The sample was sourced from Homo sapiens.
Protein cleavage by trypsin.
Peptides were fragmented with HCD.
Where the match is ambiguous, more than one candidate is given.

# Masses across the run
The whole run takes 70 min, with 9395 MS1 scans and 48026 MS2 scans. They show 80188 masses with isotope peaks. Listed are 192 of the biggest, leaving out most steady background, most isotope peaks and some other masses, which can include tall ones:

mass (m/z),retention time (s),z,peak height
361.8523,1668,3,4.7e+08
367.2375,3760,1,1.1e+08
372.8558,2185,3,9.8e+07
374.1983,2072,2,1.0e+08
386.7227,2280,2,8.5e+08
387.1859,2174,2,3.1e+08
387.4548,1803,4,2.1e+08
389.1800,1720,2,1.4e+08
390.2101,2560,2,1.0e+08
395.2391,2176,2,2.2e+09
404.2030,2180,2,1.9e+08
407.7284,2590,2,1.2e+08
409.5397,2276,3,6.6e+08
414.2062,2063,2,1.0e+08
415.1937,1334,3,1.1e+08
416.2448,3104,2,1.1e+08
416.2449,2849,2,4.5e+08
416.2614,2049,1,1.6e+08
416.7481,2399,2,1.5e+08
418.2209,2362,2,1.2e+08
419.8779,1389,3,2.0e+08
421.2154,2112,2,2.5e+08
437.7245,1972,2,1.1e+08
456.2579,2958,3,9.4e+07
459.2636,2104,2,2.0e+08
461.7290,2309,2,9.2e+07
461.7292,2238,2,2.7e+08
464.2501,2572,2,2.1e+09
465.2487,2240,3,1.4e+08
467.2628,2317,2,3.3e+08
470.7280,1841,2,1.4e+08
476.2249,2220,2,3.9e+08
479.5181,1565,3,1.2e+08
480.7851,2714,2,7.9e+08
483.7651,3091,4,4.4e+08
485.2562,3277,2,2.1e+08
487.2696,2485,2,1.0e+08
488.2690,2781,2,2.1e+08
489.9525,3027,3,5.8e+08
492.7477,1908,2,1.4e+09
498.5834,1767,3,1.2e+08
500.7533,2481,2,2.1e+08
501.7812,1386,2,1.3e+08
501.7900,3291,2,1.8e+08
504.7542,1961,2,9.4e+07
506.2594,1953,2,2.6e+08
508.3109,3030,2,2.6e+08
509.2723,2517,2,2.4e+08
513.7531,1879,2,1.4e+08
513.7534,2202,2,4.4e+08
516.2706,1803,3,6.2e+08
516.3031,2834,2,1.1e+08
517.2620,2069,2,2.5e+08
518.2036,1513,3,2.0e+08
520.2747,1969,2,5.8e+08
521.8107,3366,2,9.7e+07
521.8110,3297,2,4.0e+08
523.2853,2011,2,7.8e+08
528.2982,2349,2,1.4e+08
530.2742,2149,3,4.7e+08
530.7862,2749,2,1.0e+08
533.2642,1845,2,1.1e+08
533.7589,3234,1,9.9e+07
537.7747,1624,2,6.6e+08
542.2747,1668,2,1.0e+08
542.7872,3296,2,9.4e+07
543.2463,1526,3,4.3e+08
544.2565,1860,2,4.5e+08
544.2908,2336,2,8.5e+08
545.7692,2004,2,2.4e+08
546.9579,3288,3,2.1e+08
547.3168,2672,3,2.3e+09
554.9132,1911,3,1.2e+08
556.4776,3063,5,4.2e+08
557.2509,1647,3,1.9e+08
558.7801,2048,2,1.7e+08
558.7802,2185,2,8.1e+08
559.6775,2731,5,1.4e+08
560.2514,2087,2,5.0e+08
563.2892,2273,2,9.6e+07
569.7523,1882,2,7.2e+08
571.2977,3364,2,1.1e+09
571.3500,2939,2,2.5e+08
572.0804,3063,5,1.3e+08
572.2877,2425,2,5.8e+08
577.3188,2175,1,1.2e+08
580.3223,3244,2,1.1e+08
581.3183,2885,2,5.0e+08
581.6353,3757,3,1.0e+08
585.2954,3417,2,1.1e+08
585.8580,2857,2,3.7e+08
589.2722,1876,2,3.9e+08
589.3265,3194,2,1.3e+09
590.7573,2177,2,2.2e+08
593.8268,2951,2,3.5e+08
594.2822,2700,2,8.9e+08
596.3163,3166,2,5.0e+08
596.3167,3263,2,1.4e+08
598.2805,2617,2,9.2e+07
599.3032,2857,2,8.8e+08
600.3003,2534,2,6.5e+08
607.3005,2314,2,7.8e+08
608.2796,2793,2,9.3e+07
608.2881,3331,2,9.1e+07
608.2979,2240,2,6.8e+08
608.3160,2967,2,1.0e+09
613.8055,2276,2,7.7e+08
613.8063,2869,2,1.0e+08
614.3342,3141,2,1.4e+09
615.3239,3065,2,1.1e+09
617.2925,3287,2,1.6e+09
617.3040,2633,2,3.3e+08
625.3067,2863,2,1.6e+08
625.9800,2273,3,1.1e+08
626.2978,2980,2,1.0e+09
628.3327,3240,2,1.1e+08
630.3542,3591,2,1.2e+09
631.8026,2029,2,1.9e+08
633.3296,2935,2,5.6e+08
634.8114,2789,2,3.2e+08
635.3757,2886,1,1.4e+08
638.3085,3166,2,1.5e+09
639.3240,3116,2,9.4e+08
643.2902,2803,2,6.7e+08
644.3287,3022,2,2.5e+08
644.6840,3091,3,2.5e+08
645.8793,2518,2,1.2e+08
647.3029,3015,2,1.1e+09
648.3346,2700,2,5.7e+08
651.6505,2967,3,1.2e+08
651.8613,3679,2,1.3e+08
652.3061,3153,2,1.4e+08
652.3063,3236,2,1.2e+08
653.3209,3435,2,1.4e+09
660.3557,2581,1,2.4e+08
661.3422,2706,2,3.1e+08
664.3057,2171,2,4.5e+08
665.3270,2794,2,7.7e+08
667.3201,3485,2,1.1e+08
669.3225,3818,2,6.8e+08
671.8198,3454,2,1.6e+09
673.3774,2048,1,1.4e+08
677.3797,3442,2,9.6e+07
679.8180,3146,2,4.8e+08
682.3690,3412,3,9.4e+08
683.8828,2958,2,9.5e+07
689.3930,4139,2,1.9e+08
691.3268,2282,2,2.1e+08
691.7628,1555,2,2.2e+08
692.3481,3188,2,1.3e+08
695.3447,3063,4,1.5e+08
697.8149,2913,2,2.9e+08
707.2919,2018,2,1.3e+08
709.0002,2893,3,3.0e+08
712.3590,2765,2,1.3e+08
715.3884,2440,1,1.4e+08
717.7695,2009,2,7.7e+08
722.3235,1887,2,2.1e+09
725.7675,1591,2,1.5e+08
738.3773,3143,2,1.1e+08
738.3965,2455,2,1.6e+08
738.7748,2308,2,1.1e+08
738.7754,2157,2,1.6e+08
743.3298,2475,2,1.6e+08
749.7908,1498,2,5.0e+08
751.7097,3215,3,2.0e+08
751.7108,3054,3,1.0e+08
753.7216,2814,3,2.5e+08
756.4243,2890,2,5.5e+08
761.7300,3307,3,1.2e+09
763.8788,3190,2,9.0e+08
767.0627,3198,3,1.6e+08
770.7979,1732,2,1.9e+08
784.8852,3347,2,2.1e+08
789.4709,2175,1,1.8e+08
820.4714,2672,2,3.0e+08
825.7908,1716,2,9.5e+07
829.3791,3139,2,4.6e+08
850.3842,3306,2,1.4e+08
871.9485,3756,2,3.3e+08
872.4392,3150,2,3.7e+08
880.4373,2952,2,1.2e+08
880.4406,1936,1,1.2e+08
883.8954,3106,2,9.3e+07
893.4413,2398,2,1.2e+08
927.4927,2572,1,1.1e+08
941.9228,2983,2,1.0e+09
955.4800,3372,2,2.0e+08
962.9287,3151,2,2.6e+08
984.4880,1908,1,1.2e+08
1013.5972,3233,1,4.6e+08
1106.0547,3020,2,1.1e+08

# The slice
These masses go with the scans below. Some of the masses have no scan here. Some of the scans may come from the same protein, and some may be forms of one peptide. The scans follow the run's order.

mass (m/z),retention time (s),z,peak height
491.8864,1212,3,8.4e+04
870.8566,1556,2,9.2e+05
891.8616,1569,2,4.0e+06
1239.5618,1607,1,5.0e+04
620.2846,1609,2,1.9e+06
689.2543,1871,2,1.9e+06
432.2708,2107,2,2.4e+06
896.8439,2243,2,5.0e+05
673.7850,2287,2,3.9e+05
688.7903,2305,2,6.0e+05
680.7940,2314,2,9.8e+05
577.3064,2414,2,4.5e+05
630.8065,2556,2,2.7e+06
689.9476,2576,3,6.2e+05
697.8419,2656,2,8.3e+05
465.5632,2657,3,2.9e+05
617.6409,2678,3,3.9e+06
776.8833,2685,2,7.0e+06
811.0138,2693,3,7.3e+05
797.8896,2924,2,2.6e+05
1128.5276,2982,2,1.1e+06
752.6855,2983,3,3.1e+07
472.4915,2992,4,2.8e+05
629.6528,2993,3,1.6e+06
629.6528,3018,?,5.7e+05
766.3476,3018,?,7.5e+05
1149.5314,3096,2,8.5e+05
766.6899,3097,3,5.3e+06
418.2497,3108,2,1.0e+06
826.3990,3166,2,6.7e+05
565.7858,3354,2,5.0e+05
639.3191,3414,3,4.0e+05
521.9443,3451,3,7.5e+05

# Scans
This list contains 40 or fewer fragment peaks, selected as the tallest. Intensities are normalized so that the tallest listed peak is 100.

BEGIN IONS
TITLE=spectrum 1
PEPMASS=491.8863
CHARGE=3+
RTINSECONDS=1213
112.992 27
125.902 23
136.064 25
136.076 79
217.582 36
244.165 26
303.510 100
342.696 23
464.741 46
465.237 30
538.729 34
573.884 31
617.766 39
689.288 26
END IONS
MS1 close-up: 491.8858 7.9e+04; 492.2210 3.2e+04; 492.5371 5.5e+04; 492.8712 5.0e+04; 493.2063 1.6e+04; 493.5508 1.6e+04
Proposed sequence: DDNSNPGGKTDEPK [possible]
Peaks accounted for: {"y9^2": 464.741, "y2": 244.165}

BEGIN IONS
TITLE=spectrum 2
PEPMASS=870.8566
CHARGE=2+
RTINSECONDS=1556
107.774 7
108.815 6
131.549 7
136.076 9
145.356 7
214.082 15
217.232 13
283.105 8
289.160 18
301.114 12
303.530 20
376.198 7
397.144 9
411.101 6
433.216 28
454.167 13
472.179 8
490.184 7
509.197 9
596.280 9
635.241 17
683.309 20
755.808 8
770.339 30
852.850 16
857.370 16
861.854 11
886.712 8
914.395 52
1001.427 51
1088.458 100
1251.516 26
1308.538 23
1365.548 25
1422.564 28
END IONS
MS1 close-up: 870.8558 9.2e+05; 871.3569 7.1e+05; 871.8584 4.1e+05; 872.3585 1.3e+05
Proposed sequence: GSSSGGGYSSGSSSYGSGGR [confident]
Peaks accounted for: {"y12": 1088.458, "y10": 914.395, "y11": 1001.427, "y8": 770.339, "y5": 433.216, "y16": 1422.564, "y13": 1251.516, "y15": 1365.548, "y14": 1308.538, "y7": 683.309, "y3": 289.160, "b8-H2O": 635.241, "y9": 857.370, "b3-H2O": 214.082, "b4-H2O": 301.114, "precursor-H2O^2": 861.854, "y6": 596.280, "Imm-Y": 136.076, "b7-H2O": 472.179, "y4": 376.198, "b7": 490.184}

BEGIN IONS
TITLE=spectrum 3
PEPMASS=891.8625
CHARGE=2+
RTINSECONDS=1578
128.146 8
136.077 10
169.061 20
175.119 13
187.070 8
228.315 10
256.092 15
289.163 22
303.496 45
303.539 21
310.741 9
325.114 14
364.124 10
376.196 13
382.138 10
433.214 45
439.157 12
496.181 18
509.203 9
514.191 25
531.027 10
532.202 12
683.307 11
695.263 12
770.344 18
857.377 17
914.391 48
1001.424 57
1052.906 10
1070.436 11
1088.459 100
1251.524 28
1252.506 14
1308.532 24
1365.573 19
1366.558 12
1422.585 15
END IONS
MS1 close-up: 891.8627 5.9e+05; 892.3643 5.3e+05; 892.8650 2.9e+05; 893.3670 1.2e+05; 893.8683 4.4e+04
Against scan 2, this peptide measures about 42.01 Da heavier. Shared peaks include that scan's y9, y10, y11, y12, y13, y14, y15 and y16. Moved by the same mass: scan 2's b7 to 532.202.
Proposed sequence: [+42.0106]-GSSSGGGYSSGSSSYGSGGR [likely]
Peaks accounted for: {"y12": 1088.459, "y11": 1001.424, "y10": 914.391, "y5": 433.214, "y13": 1251.524, "b7-H2O": 514.191, "y14": 1308.532, "y3": 289.163, "b2-H2O": 169.061, "y15": 1365.573, "y8": 770.344, "y9": 857.377, "y16": 1422.585, "b3-H2O": 256.092, "y4": 376.196, "y1": 175.119, "b7": 532.202, "b8": 695.263, "y12-H2O": 1070.436, "y7": 683.307, "Imm-Y": 136.077, "b2": 187.070}

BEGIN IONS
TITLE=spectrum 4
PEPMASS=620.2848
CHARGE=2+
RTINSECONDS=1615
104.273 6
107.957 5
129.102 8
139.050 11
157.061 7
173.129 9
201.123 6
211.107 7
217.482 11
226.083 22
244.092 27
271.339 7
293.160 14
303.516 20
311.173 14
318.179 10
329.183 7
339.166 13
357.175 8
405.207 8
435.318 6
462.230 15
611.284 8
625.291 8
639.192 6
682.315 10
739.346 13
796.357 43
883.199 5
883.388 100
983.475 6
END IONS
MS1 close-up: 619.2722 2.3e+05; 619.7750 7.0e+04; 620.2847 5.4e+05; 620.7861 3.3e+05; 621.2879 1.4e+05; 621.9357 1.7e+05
Proposed sequence: [+42.0106]-GGSISGGGYGSGGGK [probable]
Peaks accounted for: {"y11": 883.388, "y10": 796.357, "b3": 244.092, "b3-H2O": 226.083, "y6": 462.230, "b4-H2O": 339.166, "b2-H2O": 139.050, "y8": 682.315, "y4": 318.179, "SI-CO internal": 173.129, "y5": 405.207, "y7": 625.291, "b4": 357.175, "y1-H2O": 129.102, "b2": 157.061, "a4": 329.183, "SI internal": 201.123}

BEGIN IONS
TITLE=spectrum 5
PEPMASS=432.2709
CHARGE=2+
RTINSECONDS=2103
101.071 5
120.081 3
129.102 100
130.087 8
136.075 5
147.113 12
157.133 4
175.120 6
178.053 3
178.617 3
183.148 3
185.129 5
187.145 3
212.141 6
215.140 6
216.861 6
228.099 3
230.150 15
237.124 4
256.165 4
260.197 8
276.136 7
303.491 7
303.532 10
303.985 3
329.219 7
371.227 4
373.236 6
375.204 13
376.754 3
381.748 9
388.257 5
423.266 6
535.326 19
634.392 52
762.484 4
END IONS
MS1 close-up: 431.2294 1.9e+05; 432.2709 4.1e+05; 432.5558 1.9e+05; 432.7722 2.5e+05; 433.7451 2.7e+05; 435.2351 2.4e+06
Proposed sequence: TKVFQLK [probable]
Peaks accounted for: {"y1-H2O": 129.102, "y5": 634.392, "y4": 535.326, "b2": 230.150, "VFQ internal": 375.204, "y1": 147.113, "y6^2": 381.748, "y1-NH3": 130.087, "y2": 260.197, "FQ internal": 276.136, "b3": 329.219, "b2-H2O": 212.141, "y6-NH3^2": 373.236, "precursor-H2O^2": 423.266, "y3": 388.257, "Imm-Q": 101.071, "y6": 762.484, "y3-NH3": 371.227, "Imm-F": 120.081}

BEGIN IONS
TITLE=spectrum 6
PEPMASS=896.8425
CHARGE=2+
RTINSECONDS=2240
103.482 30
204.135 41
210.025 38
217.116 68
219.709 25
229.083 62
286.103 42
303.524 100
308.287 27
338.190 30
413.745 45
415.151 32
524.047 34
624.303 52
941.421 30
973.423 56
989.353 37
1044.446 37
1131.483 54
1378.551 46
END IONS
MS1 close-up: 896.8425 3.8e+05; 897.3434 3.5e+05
Proposed sequence: [+42.0106]-ADGESC[+57.0215]SASMMYQEGK [probable]
Peaks accounted for: {"b2": 229.083, "y8": 973.423, "y10": 1131.483, "y5": 624.303, "y12": 1378.551, "b3": 286.103, "y2": 204.135, "y9": 1044.446, "b4": 415.151}

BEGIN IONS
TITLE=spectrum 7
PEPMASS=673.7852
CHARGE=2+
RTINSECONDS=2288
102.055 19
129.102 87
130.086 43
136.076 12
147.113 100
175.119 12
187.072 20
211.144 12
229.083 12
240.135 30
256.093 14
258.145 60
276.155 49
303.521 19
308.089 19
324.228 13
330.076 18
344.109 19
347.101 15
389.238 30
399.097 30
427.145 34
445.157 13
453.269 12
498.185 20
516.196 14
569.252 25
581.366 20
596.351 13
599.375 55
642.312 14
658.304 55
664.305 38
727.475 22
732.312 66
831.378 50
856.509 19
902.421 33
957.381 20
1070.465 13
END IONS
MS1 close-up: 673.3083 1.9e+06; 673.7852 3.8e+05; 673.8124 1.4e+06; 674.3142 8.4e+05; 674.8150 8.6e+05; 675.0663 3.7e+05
Proposed sequence: [+27.9949]-AEDTAVYYC[+57.0215]AR [probable]
Peaks accounted for: {"y5": 732.312, "y6": 831.378, "b4-H2O": 427.145, "y7": 902.421, "y4": 569.252, "b5-H2O": 498.185, "b3": 344.109, "Imm-E": 102.055, "b5": 516.196, "b4": 445.157, "b2": 229.083, "y1": 175.119, "Imm-Y": 136.076}

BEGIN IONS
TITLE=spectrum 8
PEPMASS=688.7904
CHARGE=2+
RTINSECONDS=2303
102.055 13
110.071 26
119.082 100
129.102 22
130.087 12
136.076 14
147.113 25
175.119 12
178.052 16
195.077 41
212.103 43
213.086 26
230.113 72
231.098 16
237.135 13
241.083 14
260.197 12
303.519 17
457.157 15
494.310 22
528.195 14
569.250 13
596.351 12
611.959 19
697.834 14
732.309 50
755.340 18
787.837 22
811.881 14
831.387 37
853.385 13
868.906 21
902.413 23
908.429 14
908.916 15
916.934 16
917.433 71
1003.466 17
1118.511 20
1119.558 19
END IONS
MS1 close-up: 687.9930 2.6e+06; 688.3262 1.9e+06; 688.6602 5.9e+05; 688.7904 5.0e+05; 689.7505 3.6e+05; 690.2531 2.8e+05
Proposed sequence: [+27.9949]-TEDTAVYYC[+57.0215]AR [probable]
Peaks accounted for: {"y5": 732.309, "y6": 831.387, "y7": 902.413, "y9": 1118.511, "y8": 1003.466, "a2": 231.098, "b4-H2O": 457.157, "b2-H2O": 241.083, "b5-H2O": 528.195, "Imm-Y": 136.076, "a1": 102.055, "y4": 569.250, "y1": 175.119}

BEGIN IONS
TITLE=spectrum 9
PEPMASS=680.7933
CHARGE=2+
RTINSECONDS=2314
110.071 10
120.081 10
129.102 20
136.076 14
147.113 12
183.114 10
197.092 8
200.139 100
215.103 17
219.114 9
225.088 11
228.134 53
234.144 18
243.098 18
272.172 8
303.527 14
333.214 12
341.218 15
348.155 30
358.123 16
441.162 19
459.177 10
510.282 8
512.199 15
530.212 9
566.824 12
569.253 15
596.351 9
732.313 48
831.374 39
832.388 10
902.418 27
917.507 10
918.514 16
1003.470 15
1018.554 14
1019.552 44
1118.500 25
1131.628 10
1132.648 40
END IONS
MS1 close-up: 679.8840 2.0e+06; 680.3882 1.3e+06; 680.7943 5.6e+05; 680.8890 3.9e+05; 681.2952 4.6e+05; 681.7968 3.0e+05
Relative to scan 7, the neutral mass is about 14.02 Da heavier. Recurring here: scan 7's y4, y5, y6 and y7. Moved by the same mass: scan 7's b2 to 243.098, b3 to 358.123, b4 to 459.177, b5 to 530.212.
Proposed sequence: [+42.0106]-AEDTAVYYC[+57.0215]AR [probable]
Peaks accounted for: {"y5": 732.313, "y6": 831.374, "y7": 902.418, "y9": 1118.500, "b4-H2O": 441.162, "b2": 243.098, "a2": 215.103, "b3": 358.123, "b5-H2O": 512.199, "y8": 1003.470, "y4": 569.253, "Imm-Y": 136.076, "b2-H2O": 225.088, "b4": 459.177, "b5": 530.212}

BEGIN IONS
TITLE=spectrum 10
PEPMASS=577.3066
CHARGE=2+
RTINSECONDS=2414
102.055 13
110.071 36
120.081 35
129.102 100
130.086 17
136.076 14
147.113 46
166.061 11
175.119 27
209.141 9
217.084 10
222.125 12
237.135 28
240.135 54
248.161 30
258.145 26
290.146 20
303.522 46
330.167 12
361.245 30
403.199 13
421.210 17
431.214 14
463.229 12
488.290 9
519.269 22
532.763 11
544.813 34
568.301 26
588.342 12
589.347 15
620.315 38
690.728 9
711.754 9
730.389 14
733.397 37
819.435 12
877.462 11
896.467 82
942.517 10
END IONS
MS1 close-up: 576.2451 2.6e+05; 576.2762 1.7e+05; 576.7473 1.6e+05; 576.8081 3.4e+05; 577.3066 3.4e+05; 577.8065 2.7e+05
Proposed sequence: EKYLTWASR [probable]
Peaks accounted for: {"y7": 896.467, "b2-H2O": 240.135, "y5": 620.315, "y6": 733.397, "y1": 175.119, "b2": 258.145, "precursor-H2O^2": 568.301, "y4": 519.269, "b3": 421.210, "Imm-Y": 136.076, "b3-H2O": 403.199, "a1": 102.055}

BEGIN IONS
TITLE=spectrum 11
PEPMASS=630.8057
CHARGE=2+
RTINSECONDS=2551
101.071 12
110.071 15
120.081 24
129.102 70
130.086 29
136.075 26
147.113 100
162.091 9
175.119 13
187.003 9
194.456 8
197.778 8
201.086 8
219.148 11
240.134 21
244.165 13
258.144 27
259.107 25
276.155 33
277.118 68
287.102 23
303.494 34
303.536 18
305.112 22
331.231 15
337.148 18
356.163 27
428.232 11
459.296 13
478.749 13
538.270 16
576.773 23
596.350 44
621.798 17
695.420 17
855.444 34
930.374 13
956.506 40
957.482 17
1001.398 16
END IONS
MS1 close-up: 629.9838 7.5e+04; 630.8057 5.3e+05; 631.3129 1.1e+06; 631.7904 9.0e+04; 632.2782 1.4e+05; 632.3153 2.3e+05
Proposed sequence: [+42.0106]-DFTC[+57.0215]VHQALK [likely]
Peaks accounted for: {"y1": 147.113, "y1-H2O": 129.102, "a2": 277.118, "y5": 596.350, "y8": 956.506, "y7": 855.444, "y1-NH3": 130.086, "Imm-F": 120.081, "b2-H2O": 287.102, "b2": 305.112, "y6": 695.420, "precursor-H2O^2": 621.798, "b8": 1001.398, "y3": 331.231, "Imm-H": 110.071, "y8^2": 478.749, "y4": 459.296, "b7": 930.374, "Imm-Q": 101.071, "y7^2": 428.232}

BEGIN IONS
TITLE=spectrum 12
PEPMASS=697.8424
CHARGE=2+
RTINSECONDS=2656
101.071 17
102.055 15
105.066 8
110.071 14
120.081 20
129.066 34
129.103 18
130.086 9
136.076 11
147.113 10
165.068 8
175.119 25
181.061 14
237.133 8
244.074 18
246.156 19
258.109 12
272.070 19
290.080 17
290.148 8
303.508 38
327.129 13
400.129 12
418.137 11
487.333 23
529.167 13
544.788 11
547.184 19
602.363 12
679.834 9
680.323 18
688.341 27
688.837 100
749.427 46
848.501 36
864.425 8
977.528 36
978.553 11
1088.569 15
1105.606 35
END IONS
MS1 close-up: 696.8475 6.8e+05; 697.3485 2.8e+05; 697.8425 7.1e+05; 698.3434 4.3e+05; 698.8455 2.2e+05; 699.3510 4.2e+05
Proposed sequence: [+42.0106]-SC[+57.0215]QEVFDKLAR [probable]
Peaks accounted for: {"precursor-H2O^2": 688.837, "y6": 749.427, "y8": 977.528, "y7": 848.501, "y9": 1105.606, "y1": 175.119, "y4": 487.333, "Imm-F": 120.081, "b2-H2O": 272.070, "y2": 246.156, "b4": 547.184, "b2": 290.080, "Imm-Q": 101.071, "y9-NH3": 1088.569, "a1": 102.055, "b4-H2O": 529.167, "b3-H2O": 400.129, "y5": 602.363, "QE internal": 258.109, "y9-NH3^2": 544.788, "b3": 418.137}

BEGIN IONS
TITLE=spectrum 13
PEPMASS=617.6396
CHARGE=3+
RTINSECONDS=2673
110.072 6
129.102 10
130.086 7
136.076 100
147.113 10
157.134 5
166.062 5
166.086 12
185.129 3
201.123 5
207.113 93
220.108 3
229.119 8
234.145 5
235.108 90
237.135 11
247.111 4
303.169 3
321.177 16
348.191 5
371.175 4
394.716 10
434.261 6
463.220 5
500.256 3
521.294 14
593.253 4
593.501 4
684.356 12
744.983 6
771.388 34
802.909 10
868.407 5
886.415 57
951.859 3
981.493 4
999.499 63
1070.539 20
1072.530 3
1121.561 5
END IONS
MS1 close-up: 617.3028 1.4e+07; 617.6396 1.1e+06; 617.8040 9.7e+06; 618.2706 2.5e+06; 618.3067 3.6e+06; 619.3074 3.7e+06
Proposed sequence: unassigned

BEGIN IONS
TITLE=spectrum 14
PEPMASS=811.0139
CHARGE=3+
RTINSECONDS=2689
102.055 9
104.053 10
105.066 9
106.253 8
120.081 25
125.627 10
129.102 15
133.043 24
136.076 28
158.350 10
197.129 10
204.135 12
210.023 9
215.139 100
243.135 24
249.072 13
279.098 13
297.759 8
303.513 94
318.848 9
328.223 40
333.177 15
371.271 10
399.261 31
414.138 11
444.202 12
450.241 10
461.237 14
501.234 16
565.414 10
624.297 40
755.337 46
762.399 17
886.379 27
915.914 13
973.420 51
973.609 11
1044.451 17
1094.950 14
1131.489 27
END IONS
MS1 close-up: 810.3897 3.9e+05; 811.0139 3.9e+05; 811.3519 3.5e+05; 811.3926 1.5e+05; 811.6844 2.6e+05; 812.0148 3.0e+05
Against scan 6, the neutral mass is about 638.35 Da heavier. Recurring here: scan 6's y2, y5, y8, y9 and y10.
Proposed sequence: ELFYKADGESC[+57.0215]SASMMYQEGK [confident]
Peaks accounted for: {"a2": 215.139, "y8": 973.420, "y6": 755.337, "y5": 624.297, "Imm-Y": 136.076, "y7": 886.379, "y10": 1131.489, "Imm-F": 120.081, "b2": 243.135, "Imm-C(cam)": 133.043, "y9": 1044.451, "y1-H2O": 129.102, "y3": 333.177, "y4": 461.237, "y19^2": 1094.950, "y2": 204.135, "y4-NH3": 444.202, "Imm-M": 104.053, "a1": 102.055}

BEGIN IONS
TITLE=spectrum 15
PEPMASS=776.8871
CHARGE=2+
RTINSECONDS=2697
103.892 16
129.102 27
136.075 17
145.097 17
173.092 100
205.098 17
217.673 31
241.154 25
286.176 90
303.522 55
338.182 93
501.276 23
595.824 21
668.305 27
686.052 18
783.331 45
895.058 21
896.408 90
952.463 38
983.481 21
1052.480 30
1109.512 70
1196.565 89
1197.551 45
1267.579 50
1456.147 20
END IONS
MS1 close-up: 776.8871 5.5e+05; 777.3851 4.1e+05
Proposed sequence: TALASGGVLDASGDYR [confident]
Peaks accounted for: {"b2": 173.092, "y2": 338.182, "b3": 286.176, "y8": 896.408, "y12": 1196.565, "y11": 1109.512, "y13": 1267.579, "y7": 783.331, "b14-H2O": 1197.551, "y10": 1052.480, "y6": 668.305, "b6": 501.276, "a2": 145.097, "Imm-Y": 136.075}

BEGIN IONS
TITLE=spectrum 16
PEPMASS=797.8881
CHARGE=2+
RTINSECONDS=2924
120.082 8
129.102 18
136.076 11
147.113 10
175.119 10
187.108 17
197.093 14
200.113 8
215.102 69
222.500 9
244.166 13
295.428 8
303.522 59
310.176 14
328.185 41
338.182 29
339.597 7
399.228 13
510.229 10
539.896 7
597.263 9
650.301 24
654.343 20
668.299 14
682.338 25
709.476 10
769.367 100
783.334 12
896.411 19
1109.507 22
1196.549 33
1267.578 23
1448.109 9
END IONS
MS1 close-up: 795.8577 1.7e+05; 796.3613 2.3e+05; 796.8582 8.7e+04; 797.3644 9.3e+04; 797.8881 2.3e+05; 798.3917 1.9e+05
Against scan 15, this peptide measures about 42.00 Da heavier. The peaks in common include scan 15's y2, y6, y7, y8, y11, y12 and y13. Shifted by that mass: scan 15's b3 to 328.185.
Proposed sequence: [+42.0106]-TALASGGVLDASGDYR [probable]
Peaks accounted for: {"b2": 215.102, "b3": 328.185, "y12": 1196.549, "y2": 338.182, "y14-NH3^2": 682.338, "y6-H2O": 650.301, "y13": 1267.578, "y11": 1109.507, "y8": 896.411, "a2": 187.108, "y6": 668.299, "b3-H2O": 310.176, "b2-H2O": 197.093, "b4": 399.228, "y7": 783.334, "Imm-Y": 136.076, "y1": 175.119, "y4": 510.229, "y5": 597.263}

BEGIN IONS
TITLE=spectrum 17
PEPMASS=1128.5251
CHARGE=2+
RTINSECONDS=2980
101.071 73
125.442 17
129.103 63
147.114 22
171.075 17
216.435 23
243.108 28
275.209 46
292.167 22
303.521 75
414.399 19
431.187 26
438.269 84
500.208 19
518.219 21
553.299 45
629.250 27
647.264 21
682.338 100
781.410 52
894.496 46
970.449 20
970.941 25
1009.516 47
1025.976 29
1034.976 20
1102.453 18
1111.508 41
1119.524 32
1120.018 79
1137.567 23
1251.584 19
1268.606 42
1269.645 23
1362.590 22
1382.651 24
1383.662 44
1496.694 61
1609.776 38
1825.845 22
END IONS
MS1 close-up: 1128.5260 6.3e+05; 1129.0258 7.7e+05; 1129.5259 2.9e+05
Proposed sequence: TSQNSELNNMQDLVEDYKK [confident]
Peaks accounted for: {"y5": 682.338, "y3": 438.269, "precursor-NH3^2": 1120.018, "Imm-Q": 101.071, "y1-H2O": 129.103, "y12": 1496.694, "y6": 781.410, "y8": 1009.516, "y2": 275.209, "y7": 894.496, "y4": 553.299, "y10": 1268.606, "y13": 1609.776, "precursor-H2O^2": 1119.524, "y17-NH3^2": 1025.976, "QN internal": 243.108, "b6-H2O": 629.250, "b4": 431.187, "y11": 1382.651, "y9": 1137.567, "y1": 147.114, "y15": 1825.845, "YK internal": 292.167, "b5": 518.219, "b6": 647.264, "y16^2": 970.449, "b5-H2O": 500.208, "y10-NH3": 1251.584, "b10-NH3": 1102.453, "b2-H2O": 171.075}

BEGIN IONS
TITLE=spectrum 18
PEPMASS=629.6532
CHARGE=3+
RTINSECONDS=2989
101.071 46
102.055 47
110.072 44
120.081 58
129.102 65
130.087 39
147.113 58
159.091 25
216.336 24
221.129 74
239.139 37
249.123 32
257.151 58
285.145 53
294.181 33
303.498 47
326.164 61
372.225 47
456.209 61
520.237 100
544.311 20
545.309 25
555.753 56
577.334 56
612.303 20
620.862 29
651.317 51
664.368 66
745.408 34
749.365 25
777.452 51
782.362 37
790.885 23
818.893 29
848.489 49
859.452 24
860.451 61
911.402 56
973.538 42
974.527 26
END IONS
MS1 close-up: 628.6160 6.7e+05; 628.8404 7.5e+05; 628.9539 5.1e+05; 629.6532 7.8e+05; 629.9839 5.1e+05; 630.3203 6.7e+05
Proposed sequence: HRLEDMEQALSPSVFK [confident]
Peaks accounted for: {"b8^2": 520.237, "y6": 664.368, "y1-H2O": 129.102, "b5^2": 326.164, "b7^2": 456.209, "y1": 147.113, "Imm-F": 120.081, "y5": 577.334, "b9^2": 555.753, "b7": 911.402, "y7": 777.452, "b5": 651.317, "y8": 848.489, "Imm-E": 102.055, "Imm-Q": 101.071, "Imm-H": 110.072, "y1-NH3": 130.087, "b6": 782.362, "y2": 294.181, "b10^2": 612.303}

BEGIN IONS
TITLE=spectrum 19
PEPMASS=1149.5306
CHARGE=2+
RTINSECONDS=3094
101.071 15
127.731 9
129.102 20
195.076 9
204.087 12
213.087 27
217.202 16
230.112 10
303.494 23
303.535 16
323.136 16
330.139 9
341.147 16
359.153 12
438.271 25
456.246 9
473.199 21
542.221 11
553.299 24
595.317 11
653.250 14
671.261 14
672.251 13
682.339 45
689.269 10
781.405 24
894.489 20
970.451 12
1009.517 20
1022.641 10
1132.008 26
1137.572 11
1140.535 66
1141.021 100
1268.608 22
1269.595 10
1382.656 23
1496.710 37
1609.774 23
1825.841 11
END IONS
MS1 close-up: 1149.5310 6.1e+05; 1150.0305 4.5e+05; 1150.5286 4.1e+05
Against scan 17, this peptide measures about 42.01 Da heavier. Shared peaks include scan 17's y8, y9, y10, y11, y12, y13, y15 and y16^2. Shifted by that mass: that scan's b4 to 473.199, b6 to 689.269.
Proposed sequence: [+42.0106]-TSQNSELNNMQDLVEDYKK [probable]
Peaks accounted for: {"precursor-NH3^2": 1141.021, "precursor-H2O^2": 1140.535, "y5": 682.339, "y12": 1496.710, "b2-H2O": 213.087, "y3": 438.271, "y4": 553.299, "y6": 781.405, "y11": 1382.656, "y13": 1609.774, "y10": 1268.608, "b4": 473.199, "y7": 894.489, "y1-H2O": 129.102, "y8": 1009.517, "b3-H2O": 341.147, "Imm-Q": 101.071, "b6-H2O": 671.261, "b6-NH3": 672.251, "y16^2": 970.451, "b3": 359.153, "y15": 1825.841, "y9": 1137.572, "b5-H2O": 542.221, "b6": 689.269, "SQN internal": 330.139, "QDLV internal": 456.246}

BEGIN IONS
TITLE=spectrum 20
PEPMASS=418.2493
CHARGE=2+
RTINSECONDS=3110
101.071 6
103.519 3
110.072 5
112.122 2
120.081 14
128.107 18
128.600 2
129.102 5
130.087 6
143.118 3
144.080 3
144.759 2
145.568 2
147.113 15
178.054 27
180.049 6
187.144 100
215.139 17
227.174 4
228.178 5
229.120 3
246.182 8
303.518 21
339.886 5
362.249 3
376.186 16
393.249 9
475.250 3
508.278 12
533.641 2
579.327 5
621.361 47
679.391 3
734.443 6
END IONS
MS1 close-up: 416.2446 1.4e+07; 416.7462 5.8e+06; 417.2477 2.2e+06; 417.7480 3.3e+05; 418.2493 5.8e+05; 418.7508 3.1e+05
Proposed sequence: TLIDFVK [confident]
Peaks accounted for: {"a2": 187.144, "y5": 621.361, "b2": 215.139, "IDF internal": 376.186, "y1": 147.113, "Imm-F": 120.081, "y4": 508.278, "y3": 393.249, "y2": 246.182, "y1-NH3": 130.087, "y6": 734.443, "y1-H2O": 129.102, "LI internal": 227.174, "ID internal": 229.120}

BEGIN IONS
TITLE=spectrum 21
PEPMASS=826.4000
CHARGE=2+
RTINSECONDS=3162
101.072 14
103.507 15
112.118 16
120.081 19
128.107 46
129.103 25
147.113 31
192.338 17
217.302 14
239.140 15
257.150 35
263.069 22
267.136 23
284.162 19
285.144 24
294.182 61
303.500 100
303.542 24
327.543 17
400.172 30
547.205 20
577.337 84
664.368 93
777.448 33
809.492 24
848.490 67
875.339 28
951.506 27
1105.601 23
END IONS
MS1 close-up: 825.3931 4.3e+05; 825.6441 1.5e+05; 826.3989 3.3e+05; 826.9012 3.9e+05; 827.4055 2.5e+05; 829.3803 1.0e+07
Compared with scan 18, this peptide measures about 235.15 Da lighter. Recurring here: scan 18's y1, y2, y5, y6, y7 and y8. Shifted by that mass: that scan's b6 to 547.205 (b4 here).
Proposed sequence: [+42.0106]-LEDM[+15.9949]EQALSPSVFK [probable]
Peaks accounted for: {"y6": 664.368, "y5": 577.337, "y8": 848.490, "y2": 294.182, "a1": 128.107, "a2": 257.150, "y7": 777.448, "y1": 147.113, "b3": 400.172, "b7": 875.339, "y1-H2O": 129.103, "b2": 285.144, "b2-H2O": 267.136, "y10": 1105.601, "DM[+15.9949] internal": 263.069, "b4": 547.205, "Imm-F": 120.081, "PSV internal": 284.162, "Imm-Q": 101.072}

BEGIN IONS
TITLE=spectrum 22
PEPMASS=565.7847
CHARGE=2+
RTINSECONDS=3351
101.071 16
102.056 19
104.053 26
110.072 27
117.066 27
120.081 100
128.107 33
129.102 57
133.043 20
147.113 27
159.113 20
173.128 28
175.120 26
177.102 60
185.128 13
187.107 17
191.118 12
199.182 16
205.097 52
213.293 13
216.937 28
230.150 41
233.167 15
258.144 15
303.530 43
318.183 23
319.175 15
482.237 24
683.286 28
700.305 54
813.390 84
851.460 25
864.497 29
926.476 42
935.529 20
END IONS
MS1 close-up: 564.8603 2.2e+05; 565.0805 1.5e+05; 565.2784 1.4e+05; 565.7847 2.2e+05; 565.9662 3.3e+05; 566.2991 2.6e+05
Proposed sequence: GFLLW[+31.9898]YSGR [probable]
Peaks accounted for: {"Imm-F": 120.081, "y6": 813.390, "a2": 177.102, "y5": 700.305, "b2": 205.097, "y7": 926.476, "y5-NH3": 683.286, "y1": 175.120, "y4": 482.237, "b3": 318.183, "y3": 319.175}

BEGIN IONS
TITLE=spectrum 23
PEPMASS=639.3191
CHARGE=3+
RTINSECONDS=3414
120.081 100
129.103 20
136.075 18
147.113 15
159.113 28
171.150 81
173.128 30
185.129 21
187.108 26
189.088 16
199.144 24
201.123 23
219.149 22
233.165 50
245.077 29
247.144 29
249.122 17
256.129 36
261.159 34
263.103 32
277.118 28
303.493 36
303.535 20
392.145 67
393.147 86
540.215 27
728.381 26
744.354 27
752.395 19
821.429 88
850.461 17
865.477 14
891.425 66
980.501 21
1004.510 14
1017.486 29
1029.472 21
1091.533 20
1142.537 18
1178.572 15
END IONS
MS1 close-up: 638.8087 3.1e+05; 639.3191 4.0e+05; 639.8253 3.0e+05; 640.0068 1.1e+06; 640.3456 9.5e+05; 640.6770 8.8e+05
Proposed sequence: no peptide assigned

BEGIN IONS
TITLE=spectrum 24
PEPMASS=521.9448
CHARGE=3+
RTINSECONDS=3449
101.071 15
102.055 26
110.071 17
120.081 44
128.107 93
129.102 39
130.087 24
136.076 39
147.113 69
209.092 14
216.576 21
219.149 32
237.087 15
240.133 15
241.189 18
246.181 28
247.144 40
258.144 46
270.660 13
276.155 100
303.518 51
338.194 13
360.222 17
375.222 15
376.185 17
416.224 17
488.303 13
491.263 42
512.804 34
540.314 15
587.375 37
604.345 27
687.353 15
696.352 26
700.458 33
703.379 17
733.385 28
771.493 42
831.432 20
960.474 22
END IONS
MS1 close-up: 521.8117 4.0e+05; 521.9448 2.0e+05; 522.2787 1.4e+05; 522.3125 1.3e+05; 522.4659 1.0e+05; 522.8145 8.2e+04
Proposed sequence: [+42.0106]-LLRDYQELMNVK [likely]
Peaks accounted for: {"a1": 128.107, "y1": 147.113, "y4": 491.263, "Imm-Y": 136.076, "y1-H2O": 129.102, "y2": 246.181, "y6": 733.385, "y5": 604.345, "y11-NH3^2": 696.352, "Imm-E": 102.055, "y1-NH3": 130.087, "b7": 960.474, "b6": 831.432, "a2": 241.189, "b5": 703.379, "y3": 360.222, "b6^2": 416.224, "b4": 540.314, "Imm-Q": 101.071, "b4^2": 270.660}

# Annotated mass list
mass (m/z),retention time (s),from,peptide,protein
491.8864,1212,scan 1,DDNSNPGGKTDEPK (uncertain),"SCG3, if the peptide is right"
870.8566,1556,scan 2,GSSSGGGYSSGSSSYGSGGR,KRT2 (or a close relative)
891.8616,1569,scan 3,[+42.0106]-GSSSGGGYSSGSSSYGSGGR (uncertain),"KRT2 (or a close relative), if the peptide is right"
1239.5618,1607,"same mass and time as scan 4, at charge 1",[+42.0106]-GGSISGGGYGSGGGK,KRT2 (or a close relative)
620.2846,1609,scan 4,[+42.0106]-GGSISGGGYGSGGGK,KRT2 (or a close relative)
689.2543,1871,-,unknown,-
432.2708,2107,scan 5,TKVFQLK,-
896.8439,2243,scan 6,[+42.0106]-ADGESC[+57.0215]SASMMYQEGK,SERPINC1
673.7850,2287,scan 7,[+27.9949]-AEDTAVYYC[+57.0215]AR,Immunoglobulin alpha-2 heavy chain (P0DOX2) (or a close relative)
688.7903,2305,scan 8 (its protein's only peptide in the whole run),[+27.9949]-TEDTAVYYC[+57.0215]AR,IGHV3-72 (rests on one peptide)
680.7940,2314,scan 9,[+42.0106]-AEDTAVYYC[+57.0215]AR,Immunoglobulin alpha-2 heavy chain (P0DOX2) (or a close relative)
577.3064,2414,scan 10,EKYLTWASR,Immunoglobulin alpha-2 heavy chain (P0DOX2) (or a close relative)
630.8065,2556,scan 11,[+42.0106]-DFTC[+57.0215]VHQALK (uncertain),"SERPING1, if the peptide is right"
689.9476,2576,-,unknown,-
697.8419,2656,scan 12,[+42.0106]-SC[+57.0215]QEVFDKLAR,B4GAT1
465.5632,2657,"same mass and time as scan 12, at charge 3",[+42.0106]-SC[+57.0215]QEVFDKLAR,B4GAT1
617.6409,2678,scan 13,unknown,-
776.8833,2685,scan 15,TALASGGVLDASGDYR,B4GAT1
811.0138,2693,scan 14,ELFYKADGESC[+57.0215]SASMMYQEGK,SERPINC1
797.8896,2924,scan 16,[+42.0106]-TALASGGVLDASGDYR,B4GAT1
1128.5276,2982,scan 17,TSQNSELNNMQDLVEDYKK,KRT2 (or a close relative)
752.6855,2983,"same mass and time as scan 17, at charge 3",TSQNSELNNMQDLVEDYKK,KRT2 (or a close relative)
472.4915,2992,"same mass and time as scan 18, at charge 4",HRLEDMEQALSPSVFK,SERPING1
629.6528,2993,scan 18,HRLEDMEQALSPSVFK,SERPING1
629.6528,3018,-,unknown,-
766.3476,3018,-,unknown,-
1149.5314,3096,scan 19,[+42.0106]-TSQNSELNNMQDLVEDYKK,KRT2 (or a close relative)
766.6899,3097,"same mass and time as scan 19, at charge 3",[+42.0106]-TSQNSELNNMQDLVEDYKK,KRT2 (or a close relative)
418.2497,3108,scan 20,TLIDFVK,SCG3
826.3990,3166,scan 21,[+42.0106]-LEDM[+15.9949]EQALSPSVFK,SERPING1
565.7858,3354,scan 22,GFLLW[+31.9898]YSGR,PCOLCE
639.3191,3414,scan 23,unknown,-
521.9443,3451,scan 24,[+42.0106]-LLRDYQELMNVK (uncertain),"KRT2 (or a close relative), if the peptide is right"

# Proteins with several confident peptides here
- Scans 2, 4, 17 and 19: 3 peptides of Keratin, type II cytoskeletal 2 epidermal (KRT2, P35908). These scans cover residues 248-266, 525-544 and 581-595 of its 639 residues. Scans 3 and 24 may belong here too.
- Scans 6 and 14: 2 peptides of Antithrombin-III (SERPINC1, P01008). These scans cover residues 269-289 of its 464 residues.
- Scans 7, 9 and 10: 2 peptides of Immunoglobulin alpha-2 heavy chain (P0DOX2). These scans cover residues 87-97 and 376-384 of its 455 residues. Each could also come from a close relative.
- Scans 12, 15 and 16: 2 peptides of Beta-1,4-glucuronyltransferase 1 (B4GAT1, O43505). These scans cover residues 65-80 and 181-191 of its 415 residues.
- Scans 18 and 21: 2 peptides of Plasma protease C1 inhibitor (SERPING1, P05155). These scans cover residues 365-380 of its 500 residues. Scan 11 may belong here too.